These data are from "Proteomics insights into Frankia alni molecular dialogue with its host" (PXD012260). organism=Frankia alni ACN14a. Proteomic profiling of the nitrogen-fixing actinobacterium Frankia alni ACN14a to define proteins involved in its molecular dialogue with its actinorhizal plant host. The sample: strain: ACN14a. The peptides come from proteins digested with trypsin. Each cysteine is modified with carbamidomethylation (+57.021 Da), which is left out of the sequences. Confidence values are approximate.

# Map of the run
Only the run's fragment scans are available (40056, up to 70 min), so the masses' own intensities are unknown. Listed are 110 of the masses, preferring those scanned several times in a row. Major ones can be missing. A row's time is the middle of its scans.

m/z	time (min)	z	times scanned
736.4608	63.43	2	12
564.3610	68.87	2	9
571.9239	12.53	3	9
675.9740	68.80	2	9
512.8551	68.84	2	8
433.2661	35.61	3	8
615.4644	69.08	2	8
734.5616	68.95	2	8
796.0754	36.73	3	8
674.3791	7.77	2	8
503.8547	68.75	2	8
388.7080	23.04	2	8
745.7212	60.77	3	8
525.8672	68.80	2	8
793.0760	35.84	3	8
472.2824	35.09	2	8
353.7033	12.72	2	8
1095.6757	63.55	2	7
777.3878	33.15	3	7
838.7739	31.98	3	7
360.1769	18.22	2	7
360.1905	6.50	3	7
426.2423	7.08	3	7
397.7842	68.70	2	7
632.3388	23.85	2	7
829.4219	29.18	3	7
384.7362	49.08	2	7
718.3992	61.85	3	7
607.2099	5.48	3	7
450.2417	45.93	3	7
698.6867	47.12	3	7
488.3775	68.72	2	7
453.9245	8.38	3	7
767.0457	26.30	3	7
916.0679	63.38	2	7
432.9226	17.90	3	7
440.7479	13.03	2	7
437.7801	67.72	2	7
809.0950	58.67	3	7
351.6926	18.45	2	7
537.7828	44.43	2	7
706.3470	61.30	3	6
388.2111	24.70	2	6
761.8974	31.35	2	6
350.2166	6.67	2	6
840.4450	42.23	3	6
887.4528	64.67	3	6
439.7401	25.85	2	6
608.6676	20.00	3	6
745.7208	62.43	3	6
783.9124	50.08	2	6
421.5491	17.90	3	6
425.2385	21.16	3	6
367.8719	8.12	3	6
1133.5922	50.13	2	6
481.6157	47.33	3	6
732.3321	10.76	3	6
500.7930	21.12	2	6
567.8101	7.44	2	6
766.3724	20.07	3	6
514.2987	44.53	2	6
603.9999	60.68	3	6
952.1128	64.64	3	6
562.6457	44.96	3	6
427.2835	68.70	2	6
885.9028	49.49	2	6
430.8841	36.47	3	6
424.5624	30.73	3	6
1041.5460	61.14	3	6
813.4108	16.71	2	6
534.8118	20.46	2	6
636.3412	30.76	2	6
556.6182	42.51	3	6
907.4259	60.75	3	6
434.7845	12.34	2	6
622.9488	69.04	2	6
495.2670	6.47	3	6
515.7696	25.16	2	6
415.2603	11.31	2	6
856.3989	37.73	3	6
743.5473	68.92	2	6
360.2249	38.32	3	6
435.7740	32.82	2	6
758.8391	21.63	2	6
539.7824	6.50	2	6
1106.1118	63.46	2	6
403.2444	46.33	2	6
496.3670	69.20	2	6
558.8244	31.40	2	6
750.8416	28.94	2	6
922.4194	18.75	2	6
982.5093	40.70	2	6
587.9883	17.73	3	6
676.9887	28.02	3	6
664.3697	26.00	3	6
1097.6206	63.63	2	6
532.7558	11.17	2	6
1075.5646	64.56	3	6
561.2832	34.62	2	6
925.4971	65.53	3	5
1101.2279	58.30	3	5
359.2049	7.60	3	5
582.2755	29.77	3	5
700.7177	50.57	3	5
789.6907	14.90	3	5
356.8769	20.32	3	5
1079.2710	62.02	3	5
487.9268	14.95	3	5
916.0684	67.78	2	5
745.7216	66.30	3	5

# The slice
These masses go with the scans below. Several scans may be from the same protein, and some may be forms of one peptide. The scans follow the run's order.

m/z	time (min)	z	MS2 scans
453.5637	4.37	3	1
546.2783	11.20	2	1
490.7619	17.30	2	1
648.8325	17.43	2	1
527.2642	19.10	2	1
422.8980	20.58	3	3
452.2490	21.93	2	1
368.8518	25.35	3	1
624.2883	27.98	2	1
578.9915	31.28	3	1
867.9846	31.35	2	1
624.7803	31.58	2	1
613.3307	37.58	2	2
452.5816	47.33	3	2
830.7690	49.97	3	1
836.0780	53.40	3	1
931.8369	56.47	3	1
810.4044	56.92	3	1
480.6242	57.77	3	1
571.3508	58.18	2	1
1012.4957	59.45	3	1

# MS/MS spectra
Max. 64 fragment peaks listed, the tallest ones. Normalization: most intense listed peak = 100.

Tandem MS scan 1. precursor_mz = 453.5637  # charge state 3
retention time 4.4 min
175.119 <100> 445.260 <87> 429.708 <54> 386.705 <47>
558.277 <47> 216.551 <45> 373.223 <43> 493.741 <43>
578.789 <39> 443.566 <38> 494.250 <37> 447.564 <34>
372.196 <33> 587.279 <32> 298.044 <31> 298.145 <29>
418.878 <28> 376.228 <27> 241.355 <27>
Candidates, best first:
1. SREVDRDQPTR (prob. 0.99)
Ion assignments: 175.119 = y(1) +R; 373.223 = y(3) +PT; 386.705 = y(6)++ +RDQ; 558.277 = y(9)++ +EVD; 587.279 = b(5); 372.196 = b(6)++ +R; 429.708 = b(7)++ +D; 493.741 = b(8)++ +Q; 447.564 = prec-H2O+++

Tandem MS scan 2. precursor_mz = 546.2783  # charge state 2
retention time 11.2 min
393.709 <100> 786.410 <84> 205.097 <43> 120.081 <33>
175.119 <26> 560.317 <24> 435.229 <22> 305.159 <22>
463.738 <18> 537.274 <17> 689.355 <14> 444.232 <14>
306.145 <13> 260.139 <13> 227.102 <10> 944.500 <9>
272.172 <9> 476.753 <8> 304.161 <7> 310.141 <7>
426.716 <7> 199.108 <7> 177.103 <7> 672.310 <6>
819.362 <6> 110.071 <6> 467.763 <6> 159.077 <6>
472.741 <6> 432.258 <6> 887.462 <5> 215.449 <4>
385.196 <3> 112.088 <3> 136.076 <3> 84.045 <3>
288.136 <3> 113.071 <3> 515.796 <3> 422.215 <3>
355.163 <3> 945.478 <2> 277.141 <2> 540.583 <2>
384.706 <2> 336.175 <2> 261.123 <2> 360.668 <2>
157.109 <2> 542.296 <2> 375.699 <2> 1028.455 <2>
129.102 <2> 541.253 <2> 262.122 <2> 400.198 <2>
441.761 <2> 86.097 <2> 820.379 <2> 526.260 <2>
Candidates, best first:
1. FGTPEQKER (prob. 0.99)
Ion assignments: 175.119 = y(1) +R; 304.161 = y(2) +E; 432.258 = y(3) +K; 560.317 = y(4) +Q; 689.355 = y(5) +E; 786.410 = y(6) +P; 393.709 = y(6)++; 887.462 = y(7) +T; 444.232 = y(7)++; 472.741 = y(8)++ +G; 205.097 = b(2) +FG; 306.145 = b(3) +T; 157.109 = y(1)-H2O; 336.175 = y(5)-H2O++; 384.706 = y(6)-H2O++; 385.196 = y(6)-NH3++; 435.229 = y(7)-H2O++; 463.738 = y(8)-H2O++; 288.136 = b(3)-H2O; 177.103 = a(2); 537.274 = prec-H2O++; 159.077 = int(GT); 199.108 = int(TP); 227.102 = int(PE); 355.163 = int(PEQ); 84.045 = imm E-H2O; 112.088 = imm R-NH3; 120.081 = imm F

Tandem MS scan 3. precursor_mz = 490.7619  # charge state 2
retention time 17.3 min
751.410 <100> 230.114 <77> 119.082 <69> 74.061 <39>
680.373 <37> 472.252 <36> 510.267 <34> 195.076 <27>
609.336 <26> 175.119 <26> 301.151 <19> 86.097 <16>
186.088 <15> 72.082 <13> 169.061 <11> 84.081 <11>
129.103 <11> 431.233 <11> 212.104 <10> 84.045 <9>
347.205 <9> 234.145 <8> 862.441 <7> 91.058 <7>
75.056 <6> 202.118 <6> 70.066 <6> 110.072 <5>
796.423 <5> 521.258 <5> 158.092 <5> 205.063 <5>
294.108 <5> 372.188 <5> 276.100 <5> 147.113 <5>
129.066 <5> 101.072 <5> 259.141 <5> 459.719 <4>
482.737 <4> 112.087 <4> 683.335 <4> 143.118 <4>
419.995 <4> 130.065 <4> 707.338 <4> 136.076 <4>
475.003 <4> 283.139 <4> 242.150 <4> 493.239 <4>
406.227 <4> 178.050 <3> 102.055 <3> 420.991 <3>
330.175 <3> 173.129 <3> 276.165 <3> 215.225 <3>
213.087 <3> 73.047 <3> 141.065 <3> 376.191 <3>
Candidates, best first:
1. TQAAVYATR (prob. 0.99)
Ion assignments: 175.119 = y(1) +R; 276.165 = y(2) +T; 347.205 = y(3) +A; 510.267 = y(4) +Y; 609.336 = y(5) +V; 680.373 = y(6) +A; 751.410 = y(7) +A; 230.114 = b(2) +TQ; 301.151 = b(3) +A; 372.188 = b(4) +A; 158.092 = y(1)-NH3; 259.141 = y(2)-NH3; 330.175 = y(3)-NH3; 493.239 = y(4)-NH3; 862.441 = y(8)-NH3; 431.233 = y(8)-H2O++; 212.104 = b(2)-H2O; 213.087 = b(2)-NH3; 283.139 = b(3)-H2O; 74.061 = a(1); 202.118 = a(2); 242.150 = int(AAV); 72.082 = imm V; 84.045 = imm Q-NH3; 101.072 = imm Q; 112.087 = imm R-NH3; 136.076 = imm Y

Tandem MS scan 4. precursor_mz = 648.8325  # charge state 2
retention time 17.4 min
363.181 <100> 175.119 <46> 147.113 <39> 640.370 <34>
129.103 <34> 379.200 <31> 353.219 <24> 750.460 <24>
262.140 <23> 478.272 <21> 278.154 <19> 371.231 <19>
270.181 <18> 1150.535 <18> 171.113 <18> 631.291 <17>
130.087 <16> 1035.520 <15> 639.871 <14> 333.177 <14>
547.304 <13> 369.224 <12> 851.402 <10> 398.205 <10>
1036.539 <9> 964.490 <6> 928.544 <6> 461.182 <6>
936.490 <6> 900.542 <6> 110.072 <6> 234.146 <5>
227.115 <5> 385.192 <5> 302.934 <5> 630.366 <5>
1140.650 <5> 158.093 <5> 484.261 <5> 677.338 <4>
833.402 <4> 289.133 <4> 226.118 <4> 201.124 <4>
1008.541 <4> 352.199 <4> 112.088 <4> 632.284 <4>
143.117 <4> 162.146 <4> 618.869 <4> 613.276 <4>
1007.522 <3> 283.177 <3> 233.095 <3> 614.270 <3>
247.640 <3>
Candidates, best first:
1. SRFTQGSSLADK (prob. 0.90)
Ion assignments: 147.113 = y(1) +K; 262.140 = y(2) +D; 333.177 = y(3) +A; 677.338 = b(6); 851.402 = b(8) +SS; 964.490 = b(9) +L; 1035.520 = b(10) +A; 129.103 = y(1)-H2O; 130.087 = y(1)-NH3; 227.115 = b(2)-NH3; 936.490 = a(9); 1007.522 = a(10); 112.088 = imm R-NH3

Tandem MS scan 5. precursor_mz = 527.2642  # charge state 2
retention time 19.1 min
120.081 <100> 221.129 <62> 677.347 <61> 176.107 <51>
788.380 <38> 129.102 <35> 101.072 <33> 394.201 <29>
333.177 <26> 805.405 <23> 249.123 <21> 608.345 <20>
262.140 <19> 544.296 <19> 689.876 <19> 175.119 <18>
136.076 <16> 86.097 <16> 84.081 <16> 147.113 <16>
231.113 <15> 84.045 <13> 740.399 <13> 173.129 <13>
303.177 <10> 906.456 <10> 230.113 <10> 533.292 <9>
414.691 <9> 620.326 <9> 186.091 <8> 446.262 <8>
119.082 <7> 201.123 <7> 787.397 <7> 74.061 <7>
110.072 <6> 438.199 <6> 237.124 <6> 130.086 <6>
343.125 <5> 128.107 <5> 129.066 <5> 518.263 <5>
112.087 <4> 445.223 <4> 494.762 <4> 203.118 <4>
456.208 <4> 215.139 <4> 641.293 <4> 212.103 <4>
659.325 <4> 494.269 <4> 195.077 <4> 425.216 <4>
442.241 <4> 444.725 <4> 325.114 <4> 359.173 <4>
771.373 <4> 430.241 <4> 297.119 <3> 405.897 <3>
Relative to scan 4, the neutral mass is about 243.14 Da lighter. The peaks in common include scan 4's y(1), y(2) and y(3).
Candidates, best first:
1. FTQGSSLADK (prob. 0.99)
Ion assignments: 147.113 = y(1) +K; 262.140 = y(2) +D; 333.177 = y(3) +A; 446.262 = y(4) +L; 533.292 = y(5) +S; 620.326 = y(6) +S; 677.347 = y(7) +G; 805.405 = y(8) +Q; 906.456 = y(9) +T; 249.123 = b(2) +FT; 129.102 = y(1)-H2O; 130.086 = y(1)-NH3; 787.397 = y(8)-H2O; 788.380 = y(8)-NH3; 394.201 = y(8)-H2O++; 444.725 = y(9)-H2O++; 231.113 = b(2)-H2O; 359.173 = b(3)-H2O; 221.129 = a(2); 518.263 = prec-H2O++; 173.129 = int(SL-CO); 201.123 = int(SL); 212.103 = int(TQ-H2O); 230.113 = int(TQ); 74.061 = imm T; 84.045 = imm Q-NH3; 84.081 = imm K-NH3; 86.097 = imm L/I; 101.072 = imm Q; 120.081 = imm F

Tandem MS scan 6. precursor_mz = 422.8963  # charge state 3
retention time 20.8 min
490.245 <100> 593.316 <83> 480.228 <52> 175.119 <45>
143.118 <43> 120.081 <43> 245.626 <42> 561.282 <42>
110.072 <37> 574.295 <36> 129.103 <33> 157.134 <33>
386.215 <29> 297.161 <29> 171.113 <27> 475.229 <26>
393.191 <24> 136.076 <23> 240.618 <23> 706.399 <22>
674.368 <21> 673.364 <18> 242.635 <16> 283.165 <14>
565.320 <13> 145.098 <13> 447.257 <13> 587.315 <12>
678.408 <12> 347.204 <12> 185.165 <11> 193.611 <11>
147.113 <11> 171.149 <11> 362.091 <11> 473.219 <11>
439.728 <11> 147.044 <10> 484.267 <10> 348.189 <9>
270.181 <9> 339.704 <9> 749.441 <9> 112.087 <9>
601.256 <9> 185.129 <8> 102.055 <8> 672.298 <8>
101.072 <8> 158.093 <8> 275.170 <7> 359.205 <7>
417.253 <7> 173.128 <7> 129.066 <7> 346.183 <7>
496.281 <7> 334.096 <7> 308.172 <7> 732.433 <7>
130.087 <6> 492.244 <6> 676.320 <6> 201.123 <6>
Candidates, best first:
1. RHGELLAPSMR (prob. 0.99)
Ion assignments: 175.119 = y(1) +R; 393.191 = y(3) +SM; 490.245 = y(4) +P; 245.626 = y(4)++; 561.282 = y(5) +A; 674.368 = y(6) +L; 480.228 = b(4); 240.618 = b(4)++; 593.316 = b(5) +L; 297.161 = b(5)++; 706.399 = b(6) +L; 158.093 = y(1)-NH3; 473.219 = y(4)-NH3; 565.320 = a(5); 678.408 = a(6); 157.134 = int(LA-CO); 185.129 = int(LA); 102.055 = imm E; 110.072 = imm H; 112.087 = imm R-NH3

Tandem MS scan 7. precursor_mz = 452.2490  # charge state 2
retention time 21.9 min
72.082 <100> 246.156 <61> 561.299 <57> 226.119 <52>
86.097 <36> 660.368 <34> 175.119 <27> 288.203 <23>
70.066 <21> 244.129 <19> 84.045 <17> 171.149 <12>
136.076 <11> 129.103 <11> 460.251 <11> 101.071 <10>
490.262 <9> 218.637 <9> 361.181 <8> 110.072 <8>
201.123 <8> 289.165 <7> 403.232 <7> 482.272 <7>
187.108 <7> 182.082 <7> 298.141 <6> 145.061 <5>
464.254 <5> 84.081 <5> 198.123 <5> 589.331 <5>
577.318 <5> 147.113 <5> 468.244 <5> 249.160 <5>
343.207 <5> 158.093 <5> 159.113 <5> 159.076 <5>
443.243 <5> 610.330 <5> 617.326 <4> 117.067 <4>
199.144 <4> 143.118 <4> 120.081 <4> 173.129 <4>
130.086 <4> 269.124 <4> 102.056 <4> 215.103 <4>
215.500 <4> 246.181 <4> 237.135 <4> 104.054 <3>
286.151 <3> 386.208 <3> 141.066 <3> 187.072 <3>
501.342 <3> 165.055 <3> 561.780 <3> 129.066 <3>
Candidates, best first:
1. GSVVTVDAR (prob. 0.99)
Ion assignments: 175.119 = y(1) +R; 246.156 = y(2) +A; 361.181 = y(3) +D; 460.251 = y(4) +V; 561.299 = y(5) +T; 660.368 = y(6) +V; 145.061 = b(2) +GS; 244.129 = b(3) +V; 158.093 = y(1)-NH3; 226.119 = b(3)-H2O; 117.067 = a(2); 443.243 = prec-H2O++; 159.076 = int(DA-CO); 159.113 = int(SV-CO); 171.149 = int(VV-CO); 173.129 = int(VT-CO); 187.072 = int(DA); 187.108 = int(SV); 199.144 = int(VV); 201.123 = int(VT); 215.103 = int(VD); 72.082 = imm V

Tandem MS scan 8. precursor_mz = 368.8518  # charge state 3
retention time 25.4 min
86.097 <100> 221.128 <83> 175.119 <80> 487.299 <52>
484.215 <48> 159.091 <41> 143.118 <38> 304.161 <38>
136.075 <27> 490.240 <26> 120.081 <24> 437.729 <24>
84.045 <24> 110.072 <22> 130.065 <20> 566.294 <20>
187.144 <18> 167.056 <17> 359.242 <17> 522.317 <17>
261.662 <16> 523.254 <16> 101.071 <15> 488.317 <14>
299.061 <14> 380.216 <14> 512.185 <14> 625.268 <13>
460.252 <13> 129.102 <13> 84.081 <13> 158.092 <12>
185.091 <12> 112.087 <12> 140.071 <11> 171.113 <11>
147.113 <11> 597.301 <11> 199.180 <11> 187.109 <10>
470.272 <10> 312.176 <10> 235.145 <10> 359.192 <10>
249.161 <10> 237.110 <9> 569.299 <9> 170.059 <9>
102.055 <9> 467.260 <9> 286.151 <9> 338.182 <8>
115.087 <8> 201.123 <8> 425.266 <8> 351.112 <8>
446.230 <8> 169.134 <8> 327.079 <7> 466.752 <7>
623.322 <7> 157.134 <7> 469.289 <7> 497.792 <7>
Candidates, best first:
1. ETDRLWER (prob. 0.99)
Ion assignments: 175.119 = y(1) +R; 304.161 = y(2) +E; 490.240 = y(3) +W; 380.216 = y(5)++ +RL; 437.729 = y(6)++ +D; 158.092 = y(1)-NH3; 286.151 = y(2)-H2O; 237.110 = y(3)-NH3++; 484.215 = b(4)-H2O; 597.301 = b(5)-H2O; 102.055 = a(1); 84.045 = imm E-H2O; 86.097 = imm L/I; 112.087 = imm R-NH3; 159.091 = imm W

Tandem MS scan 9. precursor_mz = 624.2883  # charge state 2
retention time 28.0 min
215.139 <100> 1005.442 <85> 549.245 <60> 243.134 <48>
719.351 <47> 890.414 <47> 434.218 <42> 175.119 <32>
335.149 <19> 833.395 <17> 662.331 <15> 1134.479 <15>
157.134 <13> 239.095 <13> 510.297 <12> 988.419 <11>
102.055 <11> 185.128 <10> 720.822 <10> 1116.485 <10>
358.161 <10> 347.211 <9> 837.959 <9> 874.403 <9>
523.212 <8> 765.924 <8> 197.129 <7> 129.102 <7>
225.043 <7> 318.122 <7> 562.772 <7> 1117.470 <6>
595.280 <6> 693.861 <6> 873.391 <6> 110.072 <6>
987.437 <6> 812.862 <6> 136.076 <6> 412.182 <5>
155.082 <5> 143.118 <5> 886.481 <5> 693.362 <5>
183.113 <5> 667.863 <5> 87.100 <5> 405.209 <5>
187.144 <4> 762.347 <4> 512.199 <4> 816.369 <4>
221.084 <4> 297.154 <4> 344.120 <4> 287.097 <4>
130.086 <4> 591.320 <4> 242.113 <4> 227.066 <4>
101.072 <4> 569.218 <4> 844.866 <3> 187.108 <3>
Candidates, best first:
1. LEDGNGIDVCR (prob. 0.99)
Ion assignments: 175.119 = y(1) +R; 335.149 = y(2) +C; 434.218 = y(3) +V; 549.245 = y(4) +D; 662.331 = y(5) +I; 719.351 = y(6) +G; 833.395 = y(7) +N; 890.414 = y(8) +G; 1005.442 = y(9) +D; 1134.479 = y(10) +E; 243.134 = b(2) +LE; 358.161 = b(3) +D; 318.122 = y(2)-NH3; 816.369 = y(7)-NH3; 873.391 = y(8)-NH3; 987.437 = y(9)-H2O; 988.419 = y(9)-NH3; 512.199 = b(5)-NH3; 569.218 = b(6)-NH3; 215.139 = a(2); 287.097 = int(DGN); 344.120 = int(DGNG); 102.055 = imm E

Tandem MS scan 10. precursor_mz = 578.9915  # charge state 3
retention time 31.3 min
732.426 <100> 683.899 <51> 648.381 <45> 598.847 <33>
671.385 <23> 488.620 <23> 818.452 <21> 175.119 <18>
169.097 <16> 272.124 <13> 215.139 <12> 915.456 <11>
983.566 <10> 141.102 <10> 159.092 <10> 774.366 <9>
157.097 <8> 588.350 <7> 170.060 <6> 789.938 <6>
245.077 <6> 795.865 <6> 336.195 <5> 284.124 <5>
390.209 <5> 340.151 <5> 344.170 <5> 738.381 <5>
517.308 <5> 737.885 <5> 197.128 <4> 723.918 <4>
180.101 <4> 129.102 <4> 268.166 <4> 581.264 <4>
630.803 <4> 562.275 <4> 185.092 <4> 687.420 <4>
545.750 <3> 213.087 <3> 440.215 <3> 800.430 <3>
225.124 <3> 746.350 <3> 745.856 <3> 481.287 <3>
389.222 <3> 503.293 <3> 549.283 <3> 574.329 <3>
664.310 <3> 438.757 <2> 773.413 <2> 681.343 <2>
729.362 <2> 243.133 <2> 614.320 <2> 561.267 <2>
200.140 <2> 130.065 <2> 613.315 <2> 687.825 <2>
Candidates, best first:
1. VGDPAVGRPAQVAQTLR (prob. 0.99)
Ion assignments: 175.119 = y(1) +R; 517.308 = y(4) +QTL; 588.350 = y(5) +A; 687.420 = y(6) +V; 983.566 = y(9) +PAQ; 598.847 = y(11)++ +GR; 648.381 = y(12)++ +V; 683.899 = y(13)++ +A; 732.426 = y(14)++ +P; 488.620 = y(14)+++; 789.938 = y(15)++ +D; 818.452 = y(16)++ +G; 157.097 = b(2) +VG; 272.124 = b(3) +D; 440.215 = b(5) +PA; 723.918 = y(14)-NH3++; 129.102 = a(2); 141.102 = int(PA-CO); 169.097 = int(PA); 185.092 = int(DP-CO); 197.128 = int(TL-H2O); 213.087 = int(DP); 215.139 = int(TL); 268.166 = int(PAV); 284.124 = int(DPA); 481.287 = int(PAVGR)
Another precursor seems to contribute: EIDEPALSAGR, 2+, precursor 579.29. Ions: 243.133 = b(2); 390.209 = y(4); 503.293 = y(5); 574.329 = y(6); 671.385 = y(7); 800.430 = y(8); 915.456 = y(9)

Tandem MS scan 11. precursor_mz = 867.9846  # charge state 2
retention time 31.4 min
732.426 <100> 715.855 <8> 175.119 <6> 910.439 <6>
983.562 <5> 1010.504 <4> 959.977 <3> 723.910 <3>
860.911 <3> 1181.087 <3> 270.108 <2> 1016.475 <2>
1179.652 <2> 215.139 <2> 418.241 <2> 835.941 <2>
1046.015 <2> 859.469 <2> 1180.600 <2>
The same neutral mass as scan 10, at another charge and at about the same time. Shared peaks include scan 10's y(1), y(9) and y(14)++.
Candidates, best first:
1. VGDPAVGRPAQVAQTLR (prob. 0.60)
Ion assignments: 175.119 = y(1) +R; 983.562 = y(9); 732.426 = y(14)++; 1179.652 = y(11)-NH3; 723.910 = y(14)-NH3++; 859.469 = prec-NH3++; 215.139 = int(TL); 270.108 = int(GDP)

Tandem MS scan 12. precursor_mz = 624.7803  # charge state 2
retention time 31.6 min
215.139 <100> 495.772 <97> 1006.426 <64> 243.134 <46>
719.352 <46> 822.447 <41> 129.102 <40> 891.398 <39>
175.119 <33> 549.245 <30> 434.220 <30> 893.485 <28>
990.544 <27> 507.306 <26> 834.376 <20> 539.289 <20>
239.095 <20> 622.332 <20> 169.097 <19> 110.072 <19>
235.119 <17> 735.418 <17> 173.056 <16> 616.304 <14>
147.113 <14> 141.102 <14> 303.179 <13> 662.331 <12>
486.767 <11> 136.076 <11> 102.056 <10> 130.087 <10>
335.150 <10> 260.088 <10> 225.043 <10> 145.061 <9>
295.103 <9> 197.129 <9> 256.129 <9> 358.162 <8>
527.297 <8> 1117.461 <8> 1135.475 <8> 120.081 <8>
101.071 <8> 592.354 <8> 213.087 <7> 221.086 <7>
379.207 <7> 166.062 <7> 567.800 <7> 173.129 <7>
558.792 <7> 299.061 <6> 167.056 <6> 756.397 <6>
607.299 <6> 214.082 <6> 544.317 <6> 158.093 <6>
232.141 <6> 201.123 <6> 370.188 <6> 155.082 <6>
Against scan 9, this peptide measures about 0.98 Da heavier. The peaks in common include that scan's b(2), b(3), y(1), y(2), y(3), y(4), y(5) and y(6). Moved by the same mass: scan 9's y(7) to 834.376, y(8) to 891.398, y(9) to 1006.426, y(10) to 1135.475.
Candidates, best first:
1. LEDGN(deam)GIDVCR (prob. 0.99)
Ion assignments: 175.119 = y(1) +R; 335.150 = y(2) +C; 434.220 = y(3) +V; 549.245 = y(4) +D; 662.331 = y(5) +I; 719.352 = y(6) +G; 834.376 = y(7) +N(deam); 891.398 = y(8) +G; 1006.426 = y(9) +D; 1135.475 = y(10) +E; 243.134 = b(2) +LE; 358.162 = b(3) +D; 158.093 = y(1)-NH3; 1117.461 = y(10)-H2O; 215.139 = a(2); 102.056 = imm E

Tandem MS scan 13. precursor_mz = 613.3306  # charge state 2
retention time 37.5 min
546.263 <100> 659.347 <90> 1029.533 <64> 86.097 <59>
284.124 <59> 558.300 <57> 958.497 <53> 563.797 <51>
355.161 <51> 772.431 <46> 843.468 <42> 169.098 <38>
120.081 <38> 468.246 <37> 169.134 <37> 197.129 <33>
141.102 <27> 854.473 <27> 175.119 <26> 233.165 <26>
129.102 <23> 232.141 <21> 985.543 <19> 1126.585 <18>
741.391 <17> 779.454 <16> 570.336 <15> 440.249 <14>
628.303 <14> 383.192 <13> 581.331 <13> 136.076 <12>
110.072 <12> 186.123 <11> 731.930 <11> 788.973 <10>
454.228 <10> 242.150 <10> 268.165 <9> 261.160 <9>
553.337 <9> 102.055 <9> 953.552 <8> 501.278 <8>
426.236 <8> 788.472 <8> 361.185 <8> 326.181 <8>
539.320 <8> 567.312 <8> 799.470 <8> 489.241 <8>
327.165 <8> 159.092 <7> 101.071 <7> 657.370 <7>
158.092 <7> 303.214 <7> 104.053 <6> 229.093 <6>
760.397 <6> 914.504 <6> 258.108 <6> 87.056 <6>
Candidates, best first:
1. VPADALLGQEGR (prob. 0.99)
Ion assignments: 175.119 = y(1) +R; 232.141 = y(2) +G; 361.185 = y(3) +E; 489.241 = y(4) +Q; 546.263 = y(5) +G; 659.347 = y(6) +L; 772.431 = y(7) +L; 843.468 = y(8) +A; 958.497 = y(9) +D; 1029.533 = y(10) +A; 1126.585 = y(11) +P; 563.797 = y(11)++; 197.129 = b(2) +VP; 268.165 = b(3) +A; 383.192 = b(4) +D; 454.228 = b(5) +A; 567.312 = b(6) +L; 158.092 = y(1)-NH3; 169.134 = a(2); 426.236 = a(5); 539.320 = a(6); 141.102 = int(PA-CO); 169.098 = int(PA); 258.108 = int(QE); 284.124 = int(PAD); 355.161 = int(PADA); 468.246 = int(PADAL); 581.331 = int(PADALL); 86.097 = imm L/I; 101.071 = imm Q; 102.055 = imm E

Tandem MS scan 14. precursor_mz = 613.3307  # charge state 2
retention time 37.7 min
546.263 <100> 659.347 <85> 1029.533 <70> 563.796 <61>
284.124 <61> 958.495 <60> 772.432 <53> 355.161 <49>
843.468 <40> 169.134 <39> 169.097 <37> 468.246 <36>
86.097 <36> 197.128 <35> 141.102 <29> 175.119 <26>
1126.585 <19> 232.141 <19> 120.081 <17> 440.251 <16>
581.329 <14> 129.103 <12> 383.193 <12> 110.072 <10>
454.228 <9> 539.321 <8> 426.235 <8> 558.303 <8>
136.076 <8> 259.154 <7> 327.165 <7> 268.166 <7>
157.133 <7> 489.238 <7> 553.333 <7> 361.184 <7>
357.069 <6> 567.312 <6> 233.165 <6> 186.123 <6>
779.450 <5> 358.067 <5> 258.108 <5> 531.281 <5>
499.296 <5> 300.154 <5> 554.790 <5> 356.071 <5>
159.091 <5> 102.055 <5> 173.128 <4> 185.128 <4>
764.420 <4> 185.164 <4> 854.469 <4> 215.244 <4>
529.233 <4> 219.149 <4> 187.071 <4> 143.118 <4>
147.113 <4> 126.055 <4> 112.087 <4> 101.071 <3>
Same precursor as scan 13 and at about the same time. Shared peaks include that scan's y(5), y(6), y(7), y(8), y(9), y(10), y(11) and y(11)++.
Candidates, best first:
1. VPADALLGQEGR (prob. 0.99)
Ion assignments: 175.119 = y(1) +R; 232.141 = y(2) +G; 361.184 = y(3) +E; 489.238 = y(4) +Q; 546.263 = y(5) +G; 659.347 = y(6) +L; 772.432 = y(7) +L; 843.468 = y(8) +A; 958.495 = y(9) +D; 1029.533 = y(10) +A; 1126.585 = y(11) +P; 563.796 = y(11)++; 197.128 = b(2) +VP; 268.166 = b(3) +A; 383.193 = b(4) +D; 454.228 = b(5) +A; 567.312 = b(6) +L; 529.233 = y(5)-NH3; 554.790 = y(11)-H2O++; 169.134 = a(2); 426.235 = a(5); 539.321 = a(6); 141.102 = int(PA-CO); 157.133 = int(AL-CO); 169.097 = int(PA); 185.128 = int(AL); 187.071 = int(AD); 258.108 = int(QE); 284.124 = int(PAD); 300.154 = int(DAL); 355.161 = int(PADA); 468.246 = int(PADAL); 581.329 = int(PADALL); 86.097 = imm L/I; 101.071 = imm Q; 102.055 = imm E; 112.087 = imm R-NH3

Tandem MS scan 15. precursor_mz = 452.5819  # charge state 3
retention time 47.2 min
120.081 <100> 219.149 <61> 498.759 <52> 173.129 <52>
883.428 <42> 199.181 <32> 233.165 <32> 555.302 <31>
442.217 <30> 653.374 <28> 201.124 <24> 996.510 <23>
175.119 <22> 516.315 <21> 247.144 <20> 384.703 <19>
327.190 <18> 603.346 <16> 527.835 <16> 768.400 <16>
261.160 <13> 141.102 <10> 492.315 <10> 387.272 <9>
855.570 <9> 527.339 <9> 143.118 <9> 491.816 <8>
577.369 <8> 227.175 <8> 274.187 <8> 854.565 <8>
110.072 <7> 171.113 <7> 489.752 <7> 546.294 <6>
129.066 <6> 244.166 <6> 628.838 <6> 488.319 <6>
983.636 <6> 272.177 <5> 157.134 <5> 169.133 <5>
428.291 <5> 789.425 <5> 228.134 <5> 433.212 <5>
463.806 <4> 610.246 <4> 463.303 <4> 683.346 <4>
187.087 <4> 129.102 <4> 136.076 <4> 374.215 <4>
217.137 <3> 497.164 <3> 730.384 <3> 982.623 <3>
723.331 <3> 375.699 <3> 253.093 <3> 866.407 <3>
Candidates, best first:
1. VFLLDDHEIVR (prob. 0.99)
Ion assignments: 175.119 = y(1) +R; 274.187 = y(2) +V; 387.272 = y(3) +I; 516.315 = y(4) +E; 653.374 = y(5) +H; 327.190 = y(5)++; 768.400 = y(6) +D; 384.703 = y(6)++; 883.428 = y(7) +D; 442.217 = y(7)++; 996.510 = y(8) +L; 498.759 = y(8)++; 555.302 = y(9)++ +L; 628.838 = y(10)++ +F; 247.144 = b(2) +VF; 375.699 = y(6)-H2O++; 866.407 = y(7)-NH3; 433.212 = y(7)-H2O++; 489.752 = y(8)-H2O++; 546.294 = y(9)-H2O++; 219.149 = a(2); 199.181 = int(LL-CO); 227.175 = int(LL); 233.165 = int(FL-CO); 253.093 = int(DH); 261.160 = int(FL); 497.164 = int(DDHE); 110.072 = imm H; 120.081 = imm F

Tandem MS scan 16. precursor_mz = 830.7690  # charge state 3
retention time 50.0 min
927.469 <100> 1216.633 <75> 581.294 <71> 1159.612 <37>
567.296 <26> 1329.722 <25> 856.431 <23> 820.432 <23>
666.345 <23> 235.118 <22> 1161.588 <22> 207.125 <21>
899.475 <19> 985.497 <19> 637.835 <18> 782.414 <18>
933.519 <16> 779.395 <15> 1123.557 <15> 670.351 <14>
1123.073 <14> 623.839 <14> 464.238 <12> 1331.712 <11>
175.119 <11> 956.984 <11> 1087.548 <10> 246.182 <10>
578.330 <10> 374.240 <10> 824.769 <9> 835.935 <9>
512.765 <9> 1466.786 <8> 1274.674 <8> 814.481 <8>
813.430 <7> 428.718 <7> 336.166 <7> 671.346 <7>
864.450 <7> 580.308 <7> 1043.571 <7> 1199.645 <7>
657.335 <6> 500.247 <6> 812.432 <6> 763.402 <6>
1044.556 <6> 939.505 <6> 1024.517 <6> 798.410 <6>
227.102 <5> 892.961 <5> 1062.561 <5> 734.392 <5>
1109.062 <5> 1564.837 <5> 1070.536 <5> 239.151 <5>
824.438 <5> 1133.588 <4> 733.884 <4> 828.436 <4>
Candidates, best first:
1. VRDEGLWAPHLGPELGGQGFGAVK (prob. 0.99)
Ion assignments: 246.182 = y(2) +VK; 374.240 = y(4) +GA; 578.330 = y(6) +GF; 763.402 = y(8) +GQ; 820.432 = y(9) +G; 933.519 = y(10) +L; 1062.561 = y(11) +E; 1159.612 = y(12) +P; 580.308 = y(12)++; 1216.633 = y(13) +G; 1329.722 = y(14) +L; 1466.786 = y(15) +H; 733.884 = y(15)++; 782.414 = y(16)++ +P; 500.247 = b(4); 670.351 = b(6) +GL; 856.431 = b(7) +W; 428.718 = b(7)++; 927.469 = b(8) +A; 464.238 = b(8)++; 1024.517 = b(9) +P; 512.765 = b(9)++; 1161.588 = b(10) +H; 581.294 = b(10)++; 1274.674 = b(11) +L; 637.835 = b(11)++; 666.345 = b(12)++ +G; 779.395 = b(14)++ +PE; 835.935 = b(15)++ +L; 864.450 = b(16)++ +G; 892.961 = b(17)++ +G; 956.984 = b(18)++ +Q; 985.497 = b(19)++ +G; 1087.548 = b(21)++ +FG; 1123.073 = b(22)++ +A; 1044.556 = y(11)-H2O; 1109.062 = y(22)-H2O++; 239.151 = b(2)-NH3; 657.335 = b(12)-H2O++; 828.436 = a(7); 899.475 = a(8); 1133.588 = a(10); 824.769 = prec-H2O+++; 207.125 = int(PH-CO); 227.102 = int(PE); 235.118 = int(PH); 734.392 = y(15)++ M+1

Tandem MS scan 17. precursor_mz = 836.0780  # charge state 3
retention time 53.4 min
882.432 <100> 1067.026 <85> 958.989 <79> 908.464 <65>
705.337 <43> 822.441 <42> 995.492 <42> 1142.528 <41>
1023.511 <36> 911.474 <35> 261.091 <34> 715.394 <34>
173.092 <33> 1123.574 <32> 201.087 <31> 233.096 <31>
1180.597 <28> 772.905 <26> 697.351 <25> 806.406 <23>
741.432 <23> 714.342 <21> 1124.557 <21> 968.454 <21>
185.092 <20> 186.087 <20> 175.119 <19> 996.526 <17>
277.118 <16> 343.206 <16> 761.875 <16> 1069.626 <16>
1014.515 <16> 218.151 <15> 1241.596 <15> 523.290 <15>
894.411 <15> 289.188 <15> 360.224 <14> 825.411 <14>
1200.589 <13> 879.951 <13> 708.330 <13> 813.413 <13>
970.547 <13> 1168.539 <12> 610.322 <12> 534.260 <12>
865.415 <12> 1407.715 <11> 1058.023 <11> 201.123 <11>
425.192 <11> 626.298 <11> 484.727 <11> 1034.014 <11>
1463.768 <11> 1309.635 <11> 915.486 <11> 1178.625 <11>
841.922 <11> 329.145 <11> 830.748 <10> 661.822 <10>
Candidates, best first:
1. EMLSETGDVDVVGEASTAAEALRR (prob. 0.90)
Ion assignments: 175.119 = y(1) +R; 523.290 = y(10)++; 715.394 = y(14)++; 772.905 = y(15)++ +D; 822.441 = y(16)++ +V; 879.951 = y(17)++ +D; 908.464 = y(18)++ +G; 958.989 = y(19)++ +T; 1023.511 = y(20)++ +E; 1067.026 = y(21)++ +S; 1123.574 = y(22)++ +L; 261.091 = b(2) +EM; 1058.023 = y(21)-H2O++; 233.096 = a(2)

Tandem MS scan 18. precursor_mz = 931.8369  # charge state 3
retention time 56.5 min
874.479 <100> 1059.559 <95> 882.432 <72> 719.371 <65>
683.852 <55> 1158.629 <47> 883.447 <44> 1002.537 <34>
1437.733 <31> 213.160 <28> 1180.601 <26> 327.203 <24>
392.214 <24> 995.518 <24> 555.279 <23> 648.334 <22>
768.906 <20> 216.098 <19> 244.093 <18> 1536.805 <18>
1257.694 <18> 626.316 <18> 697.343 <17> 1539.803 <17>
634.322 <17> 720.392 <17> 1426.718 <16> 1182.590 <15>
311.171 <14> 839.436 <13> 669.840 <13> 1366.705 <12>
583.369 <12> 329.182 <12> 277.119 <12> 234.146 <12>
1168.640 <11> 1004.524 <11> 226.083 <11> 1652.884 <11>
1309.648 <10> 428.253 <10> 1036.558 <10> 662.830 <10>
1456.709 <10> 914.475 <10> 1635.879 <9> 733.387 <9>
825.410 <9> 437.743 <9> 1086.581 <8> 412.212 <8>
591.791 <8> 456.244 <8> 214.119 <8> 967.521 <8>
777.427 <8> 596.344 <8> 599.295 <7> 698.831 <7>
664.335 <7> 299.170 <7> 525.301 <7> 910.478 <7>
Candidates, best first:
1. AVLDEAGARPSDLAAVVVGAGPGPFTSLR (prob. 0.90)
Ion assignments: 777.427 = y(7); 874.479 = y(8) +P; 437.743 = y(8)++; 1002.537 = y(10) +AG; 1059.559 = y(11) +G; 1158.629 = y(12) +V; 1257.694 = y(13) +V; 591.791 = b(12)++; 648.334 = b(13)++ +L; 1366.705 = b(14) +A; 683.852 = b(14)++; 1437.733 = b(15) +A; 719.371 = b(15)++; 1536.805 = b(16) +V; 768.906 = b(16)++; 1635.879 = b(17) +V; 914.475 = y(9)-NH3; 213.160 = int(VL); 327.203 = int(VVGA); 555.279 = int(PSDLAA)

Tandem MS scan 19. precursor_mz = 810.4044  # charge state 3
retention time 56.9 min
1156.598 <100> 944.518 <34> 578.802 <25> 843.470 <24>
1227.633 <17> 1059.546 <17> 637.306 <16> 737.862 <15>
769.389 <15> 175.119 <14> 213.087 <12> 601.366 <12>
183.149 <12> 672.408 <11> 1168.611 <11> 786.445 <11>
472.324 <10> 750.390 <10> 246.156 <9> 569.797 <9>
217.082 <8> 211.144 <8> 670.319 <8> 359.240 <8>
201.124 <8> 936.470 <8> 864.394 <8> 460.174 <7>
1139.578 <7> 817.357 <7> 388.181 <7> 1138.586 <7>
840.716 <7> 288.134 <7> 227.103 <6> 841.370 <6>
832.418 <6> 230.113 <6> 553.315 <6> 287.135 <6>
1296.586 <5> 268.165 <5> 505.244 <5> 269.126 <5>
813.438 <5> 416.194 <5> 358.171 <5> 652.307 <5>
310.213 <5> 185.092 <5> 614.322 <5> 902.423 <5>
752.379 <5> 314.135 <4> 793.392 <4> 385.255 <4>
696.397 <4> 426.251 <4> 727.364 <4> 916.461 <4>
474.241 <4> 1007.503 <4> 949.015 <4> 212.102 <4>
Candidates, best first:
1. TDWGPIVFGTQAPDTGNAEIIAR (prob. 0.99)
Ion assignments: 175.119 = y(1) +R; 246.156 = y(2) +A; 359.240 = y(3) +I; 472.324 = y(4) +I; 601.366 = y(5) +E; 672.408 = y(6) +A; 786.445 = y(7) +N; 843.470 = y(8) +G; 944.518 = y(9) +T; 1059.546 = y(10) +D; 1156.598 = y(11) +P; 578.802 = y(11)++; 1227.633 = y(12) +A; 614.322 = y(12)++; 217.082 = b(2) +TD; 670.319 = b(6); 769.389 = b(7) +V; 916.461 = b(8) +F; 1138.586 = y(11)-H2O; 1139.578 = y(11)-NH3; 569.797 = y(11)-H2O++; 652.307 = b(6)-H2O; 183.149 = int(PI-CO); 185.092 = int(PD-CO); 211.144 = int(PI); 212.102 = int(TQ-H2O); 213.087 = int(PD); 230.113 = int(TQ); 268.165 = int(GPI); 269.126 = int(GTQ-H2O); 287.135 = int(GTQ); 310.213 = int(PIV); 314.135 = int(PDT); 358.171 = int(GTQA)

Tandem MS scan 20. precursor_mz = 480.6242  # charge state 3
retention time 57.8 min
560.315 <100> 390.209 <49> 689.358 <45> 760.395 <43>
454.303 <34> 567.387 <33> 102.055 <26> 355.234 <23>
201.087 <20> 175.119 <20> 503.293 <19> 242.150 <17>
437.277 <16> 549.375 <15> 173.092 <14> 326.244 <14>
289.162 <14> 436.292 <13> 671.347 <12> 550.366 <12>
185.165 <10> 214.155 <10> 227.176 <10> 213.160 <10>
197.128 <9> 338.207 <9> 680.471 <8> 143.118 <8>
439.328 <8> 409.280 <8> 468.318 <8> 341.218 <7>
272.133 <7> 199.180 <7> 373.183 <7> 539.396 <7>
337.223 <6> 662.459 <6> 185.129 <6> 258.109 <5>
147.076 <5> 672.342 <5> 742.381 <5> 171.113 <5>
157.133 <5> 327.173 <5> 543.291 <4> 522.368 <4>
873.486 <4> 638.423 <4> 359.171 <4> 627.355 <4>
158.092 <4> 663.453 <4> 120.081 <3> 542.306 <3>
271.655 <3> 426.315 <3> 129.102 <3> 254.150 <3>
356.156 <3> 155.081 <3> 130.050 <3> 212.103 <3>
Candidates, best first:
1. QILVLIAEGLTNR (prob. 0.99)
Ion assignments: 175.119 = y(1) +R; 289.162 = y(2) +N; 390.209 = y(3) +T; 503.293 = y(4) +L; 560.315 = y(5) +G; 689.358 = y(6) +E; 760.395 = y(7) +A; 873.486 = y(8) +I; 242.150 = b(2) +QI; 355.234 = b(3) +L; 454.303 = b(4) +V; 567.387 = b(5) +L; 680.471 = b(6) +I; 158.092 = y(1)-NH3; 272.133 = y(2)-NH3; 373.183 = y(3)-NH3; 542.306 = y(5)-H2O; 543.291 = y(5)-NH3; 271.655 = y(5)-H2O++; 671.347 = y(6)-H2O; 742.381 = y(7)-H2O; 337.223 = b(3)-H2O; 338.207 = b(3)-NH3; 436.292 = b(4)-H2O; 437.277 = b(4)-NH3; 549.375 = b(5)-H2O; 550.366 = b(5)-NH3; 662.459 = b(6)-H2O; 214.155 = a(2); 143.118 = int(GL-CO); 157.133 = int(IA-CO); 171.113 = int(GL); 173.092 = int(AE-CO); 185.129 = int(IA); 185.165 = int(LV-CO); 199.180 = int(IL-CO); 201.087 = int(AE); 213.160 = int(LV); 227.176 = int(IL); 258.109 = int(AEG); 326.244 = int(ILV); 439.328 = int(ILVL); 102.055 = imm E

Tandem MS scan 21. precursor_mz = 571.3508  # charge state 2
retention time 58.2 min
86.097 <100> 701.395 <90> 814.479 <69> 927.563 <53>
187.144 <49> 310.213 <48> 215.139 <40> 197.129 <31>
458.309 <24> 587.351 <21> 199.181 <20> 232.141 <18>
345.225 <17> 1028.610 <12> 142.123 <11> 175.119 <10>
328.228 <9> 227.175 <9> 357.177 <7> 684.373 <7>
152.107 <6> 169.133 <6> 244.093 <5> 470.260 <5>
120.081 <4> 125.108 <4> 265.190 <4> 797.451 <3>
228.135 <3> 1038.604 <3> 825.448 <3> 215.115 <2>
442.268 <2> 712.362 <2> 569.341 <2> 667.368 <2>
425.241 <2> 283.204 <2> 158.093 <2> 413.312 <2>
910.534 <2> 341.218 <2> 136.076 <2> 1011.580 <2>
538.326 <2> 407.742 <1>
Candidates, best first:
1. LTLLNEILGR (prob. 0.99)
Ion assignments: 175.119 = y(1) +R; 232.141 = y(2) +G; 345.225 = y(3) +L; 458.309 = y(4) +I; 587.351 = y(5) +E; 701.395 = y(6) +N; 814.479 = y(7) +L; 407.742 = y(7)++; 927.563 = y(8) +L; 1028.610 = y(9) +T; 215.139 = b(2) +LT; 158.093 = y(1)-NH3; 215.115 = y(2)-NH3; 569.341 = y(5)-H2O; 684.373 = y(6)-NH3; 797.451 = y(7)-NH3; 910.534 = y(8)-NH3; 1011.580 = y(9)-NH3; 197.129 = b(2)-H2O; 310.213 = b(3)-H2O; 538.326 = b(5)-NH3; 667.368 = b(6)-NH3; 187.144 = a(2); 199.181 = int(LL-CO); 227.175 = int(LL); 228.135 = int(LN); 244.093 = int(NE); 341.218 = int(LLN); 357.177 = int(LNE); 442.268 = int(TLLN); 470.260 = int(LLNE); 86.097 = imm L/I

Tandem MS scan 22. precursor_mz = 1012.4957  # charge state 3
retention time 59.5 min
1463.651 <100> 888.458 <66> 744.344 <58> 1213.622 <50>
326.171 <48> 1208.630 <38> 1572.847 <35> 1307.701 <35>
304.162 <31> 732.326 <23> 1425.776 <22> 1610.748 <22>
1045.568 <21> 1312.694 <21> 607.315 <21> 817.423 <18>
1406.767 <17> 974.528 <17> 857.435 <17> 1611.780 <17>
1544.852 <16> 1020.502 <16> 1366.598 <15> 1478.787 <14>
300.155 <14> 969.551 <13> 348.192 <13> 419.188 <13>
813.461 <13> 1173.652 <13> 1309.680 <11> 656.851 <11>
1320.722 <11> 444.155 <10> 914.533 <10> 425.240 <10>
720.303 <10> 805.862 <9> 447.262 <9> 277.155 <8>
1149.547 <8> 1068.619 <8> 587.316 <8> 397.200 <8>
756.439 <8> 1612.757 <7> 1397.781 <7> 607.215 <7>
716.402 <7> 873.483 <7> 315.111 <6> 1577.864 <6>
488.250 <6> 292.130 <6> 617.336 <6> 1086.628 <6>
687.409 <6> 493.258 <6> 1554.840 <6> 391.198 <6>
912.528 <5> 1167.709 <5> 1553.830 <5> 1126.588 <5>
Candidates, best first:
1. AFVRDEVAPLDVLFPGCEYLPLDDER (prob. 0.99)
Ion assignments: 304.162 = y(2) +ER; 419.188 = y(3) +D; 857.435 = y(7); 1020.502 = y(8) +Y; 1149.547 = y(9) +E; 1366.598 = y(11) +GC; 1463.651 = y(12) +P; 732.326 = y(12)++; 805.862 = y(13)++ +F; 817.423 = b(7); 888.458 = b(8) +A; 493.258 = b(9)++ +P; 1213.622 = b(11) +LD; 607.315 = b(11)++; 1312.694 = b(12) +V; 656.851 = b(12)++; 1425.776 = b(13) +L; 1572.847 = b(14) +F; 1554.840 = b(14)-H2O; 1397.781 = a(13); 1544.852 = a(14); 277.155 = int(YL); 300.155 = int(EVA); 315.111 = int(PGC); 326.171 = int(PLD); 425.240 = int(PLDV); 444.155 = int(PGCE); 607.215 = int(PGCEY); 720.303 = int(PGCEYL)
Another precursor seems to contribute: YQVPVPPPFTPGSEFAGVVVGVGPQVTGVR, 3+, precursor 1013.21. Ions: 292.130 = b(2); 391.198 = b(3); 488.250 = b(4); 587.316 = b(5); 756.439 = y(7); 813.461 = y(8); 912.528 = y(9); 969.551 = y(10); 1068.619 = y(11); 1126.588 = b(10)

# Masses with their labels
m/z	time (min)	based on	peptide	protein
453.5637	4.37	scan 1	SREVDRDQPTR	rsmG
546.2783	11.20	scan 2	FGTPEQKER	Acyl-CoA dehydrogenase (Q0RJV6)
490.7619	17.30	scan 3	TQAAVYATR	Two-component system response regulator (Q0RJ86)
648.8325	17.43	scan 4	SRFTQGSSLADK	Acyl-CoA dehydrogenase (Q0RJV6)
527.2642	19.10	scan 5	FTQGSSLADK	Acyl-CoA dehydrogenase (Q0RJV6)
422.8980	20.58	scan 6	RHGELLAPSMR	Gcp-like domain-containing protein (Q0RRM5)
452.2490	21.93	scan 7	GSVVTVDAR	Gcp-like domain-containing protein (Q0RRM5)
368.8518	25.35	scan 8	ETDRLWER	rsmG
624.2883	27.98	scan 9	LEDGNGIDVCR	Two-component system response regulator (Q0RJ86)
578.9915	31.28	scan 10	VGDPAVGRPAQVAQTLR	Gcp-like domain-containing protein (Q0RRM5)
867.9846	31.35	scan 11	VGDPAVGRPAQVAQTLR (uncertain)	Gcp-like domain-containing protein (Q0RRM5), if the peptide is right
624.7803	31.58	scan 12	LEDGN(deam)GIDVCR	Two-component system response regulator (Q0RJ86)
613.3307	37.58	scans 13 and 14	VPADALLGQEGR	Acyl-CoA dehydrogenase (Q0RJV6)
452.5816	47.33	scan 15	VFLLDDHEIVR	Two-component system response regulator (Q0RJ86)
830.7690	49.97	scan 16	VRDEGLWAPHLGPELGGQGFGAVK	Acyl-CoA dehydrogenase (Q0RJV6)
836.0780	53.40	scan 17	EMLSETGDVDVVGEASTAAEALRR	Two-component system response regulator (Q0RJ86)
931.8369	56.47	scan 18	AVLDEAGARPSDLAAVVVGAGPGPFTSLR	Gcp-like domain-containing protein (Q0RRM5)
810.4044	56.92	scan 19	TDWGPIVFGTQAPDTGNAEIIAR	Acyl-CoA dehydrogenase (Q0RJV6)
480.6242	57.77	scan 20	QILVLIAEGLTNR	Two-component system response regulator (Q0RJ86)
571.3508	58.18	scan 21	LTLLNEILGR	Acyl-CoA dehydrogenase (Q0RJV6)
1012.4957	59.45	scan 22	AFVRDEVAPLDVLFPGCEYLPLDDER	Acyl-CoA dehydrogenase (Q0RJV6)

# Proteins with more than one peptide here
- Scans 1 and 8: 2 peptides of Ribosomal RNA small subunit methyltransferase G (rsmG, Q0RAP0). These scans cover residues 43-50 and 246-256 of its 262 residues.
- Scans 2, 4, 5, 13, 14, 16, 19, 21 and 22: 8 peptides of Acyl-CoA dehydrogenase (FRAAL3561, Q0RJV6). These scans cover residues 20-45, 56-121, 234-245 and 282-293 of its 442 residues.
- Scans 3, 9, 12, 15, 17 and 20: 5 peptides of Two-component system response regulator (FRAAL3783, Q0RJ86). These scans cover residues 6-16, 21-44, 59-69, 158-170 and 200-208 of its 211 residues.
- Scans 6, 7, 10 and 18: 4 peptides of Gcp-like domain-containing protein (FRAAL1128, Q0RRM5). These scans cover residues 47-95 and 151-167 of its 268 residues. Scan 11 may belong here too.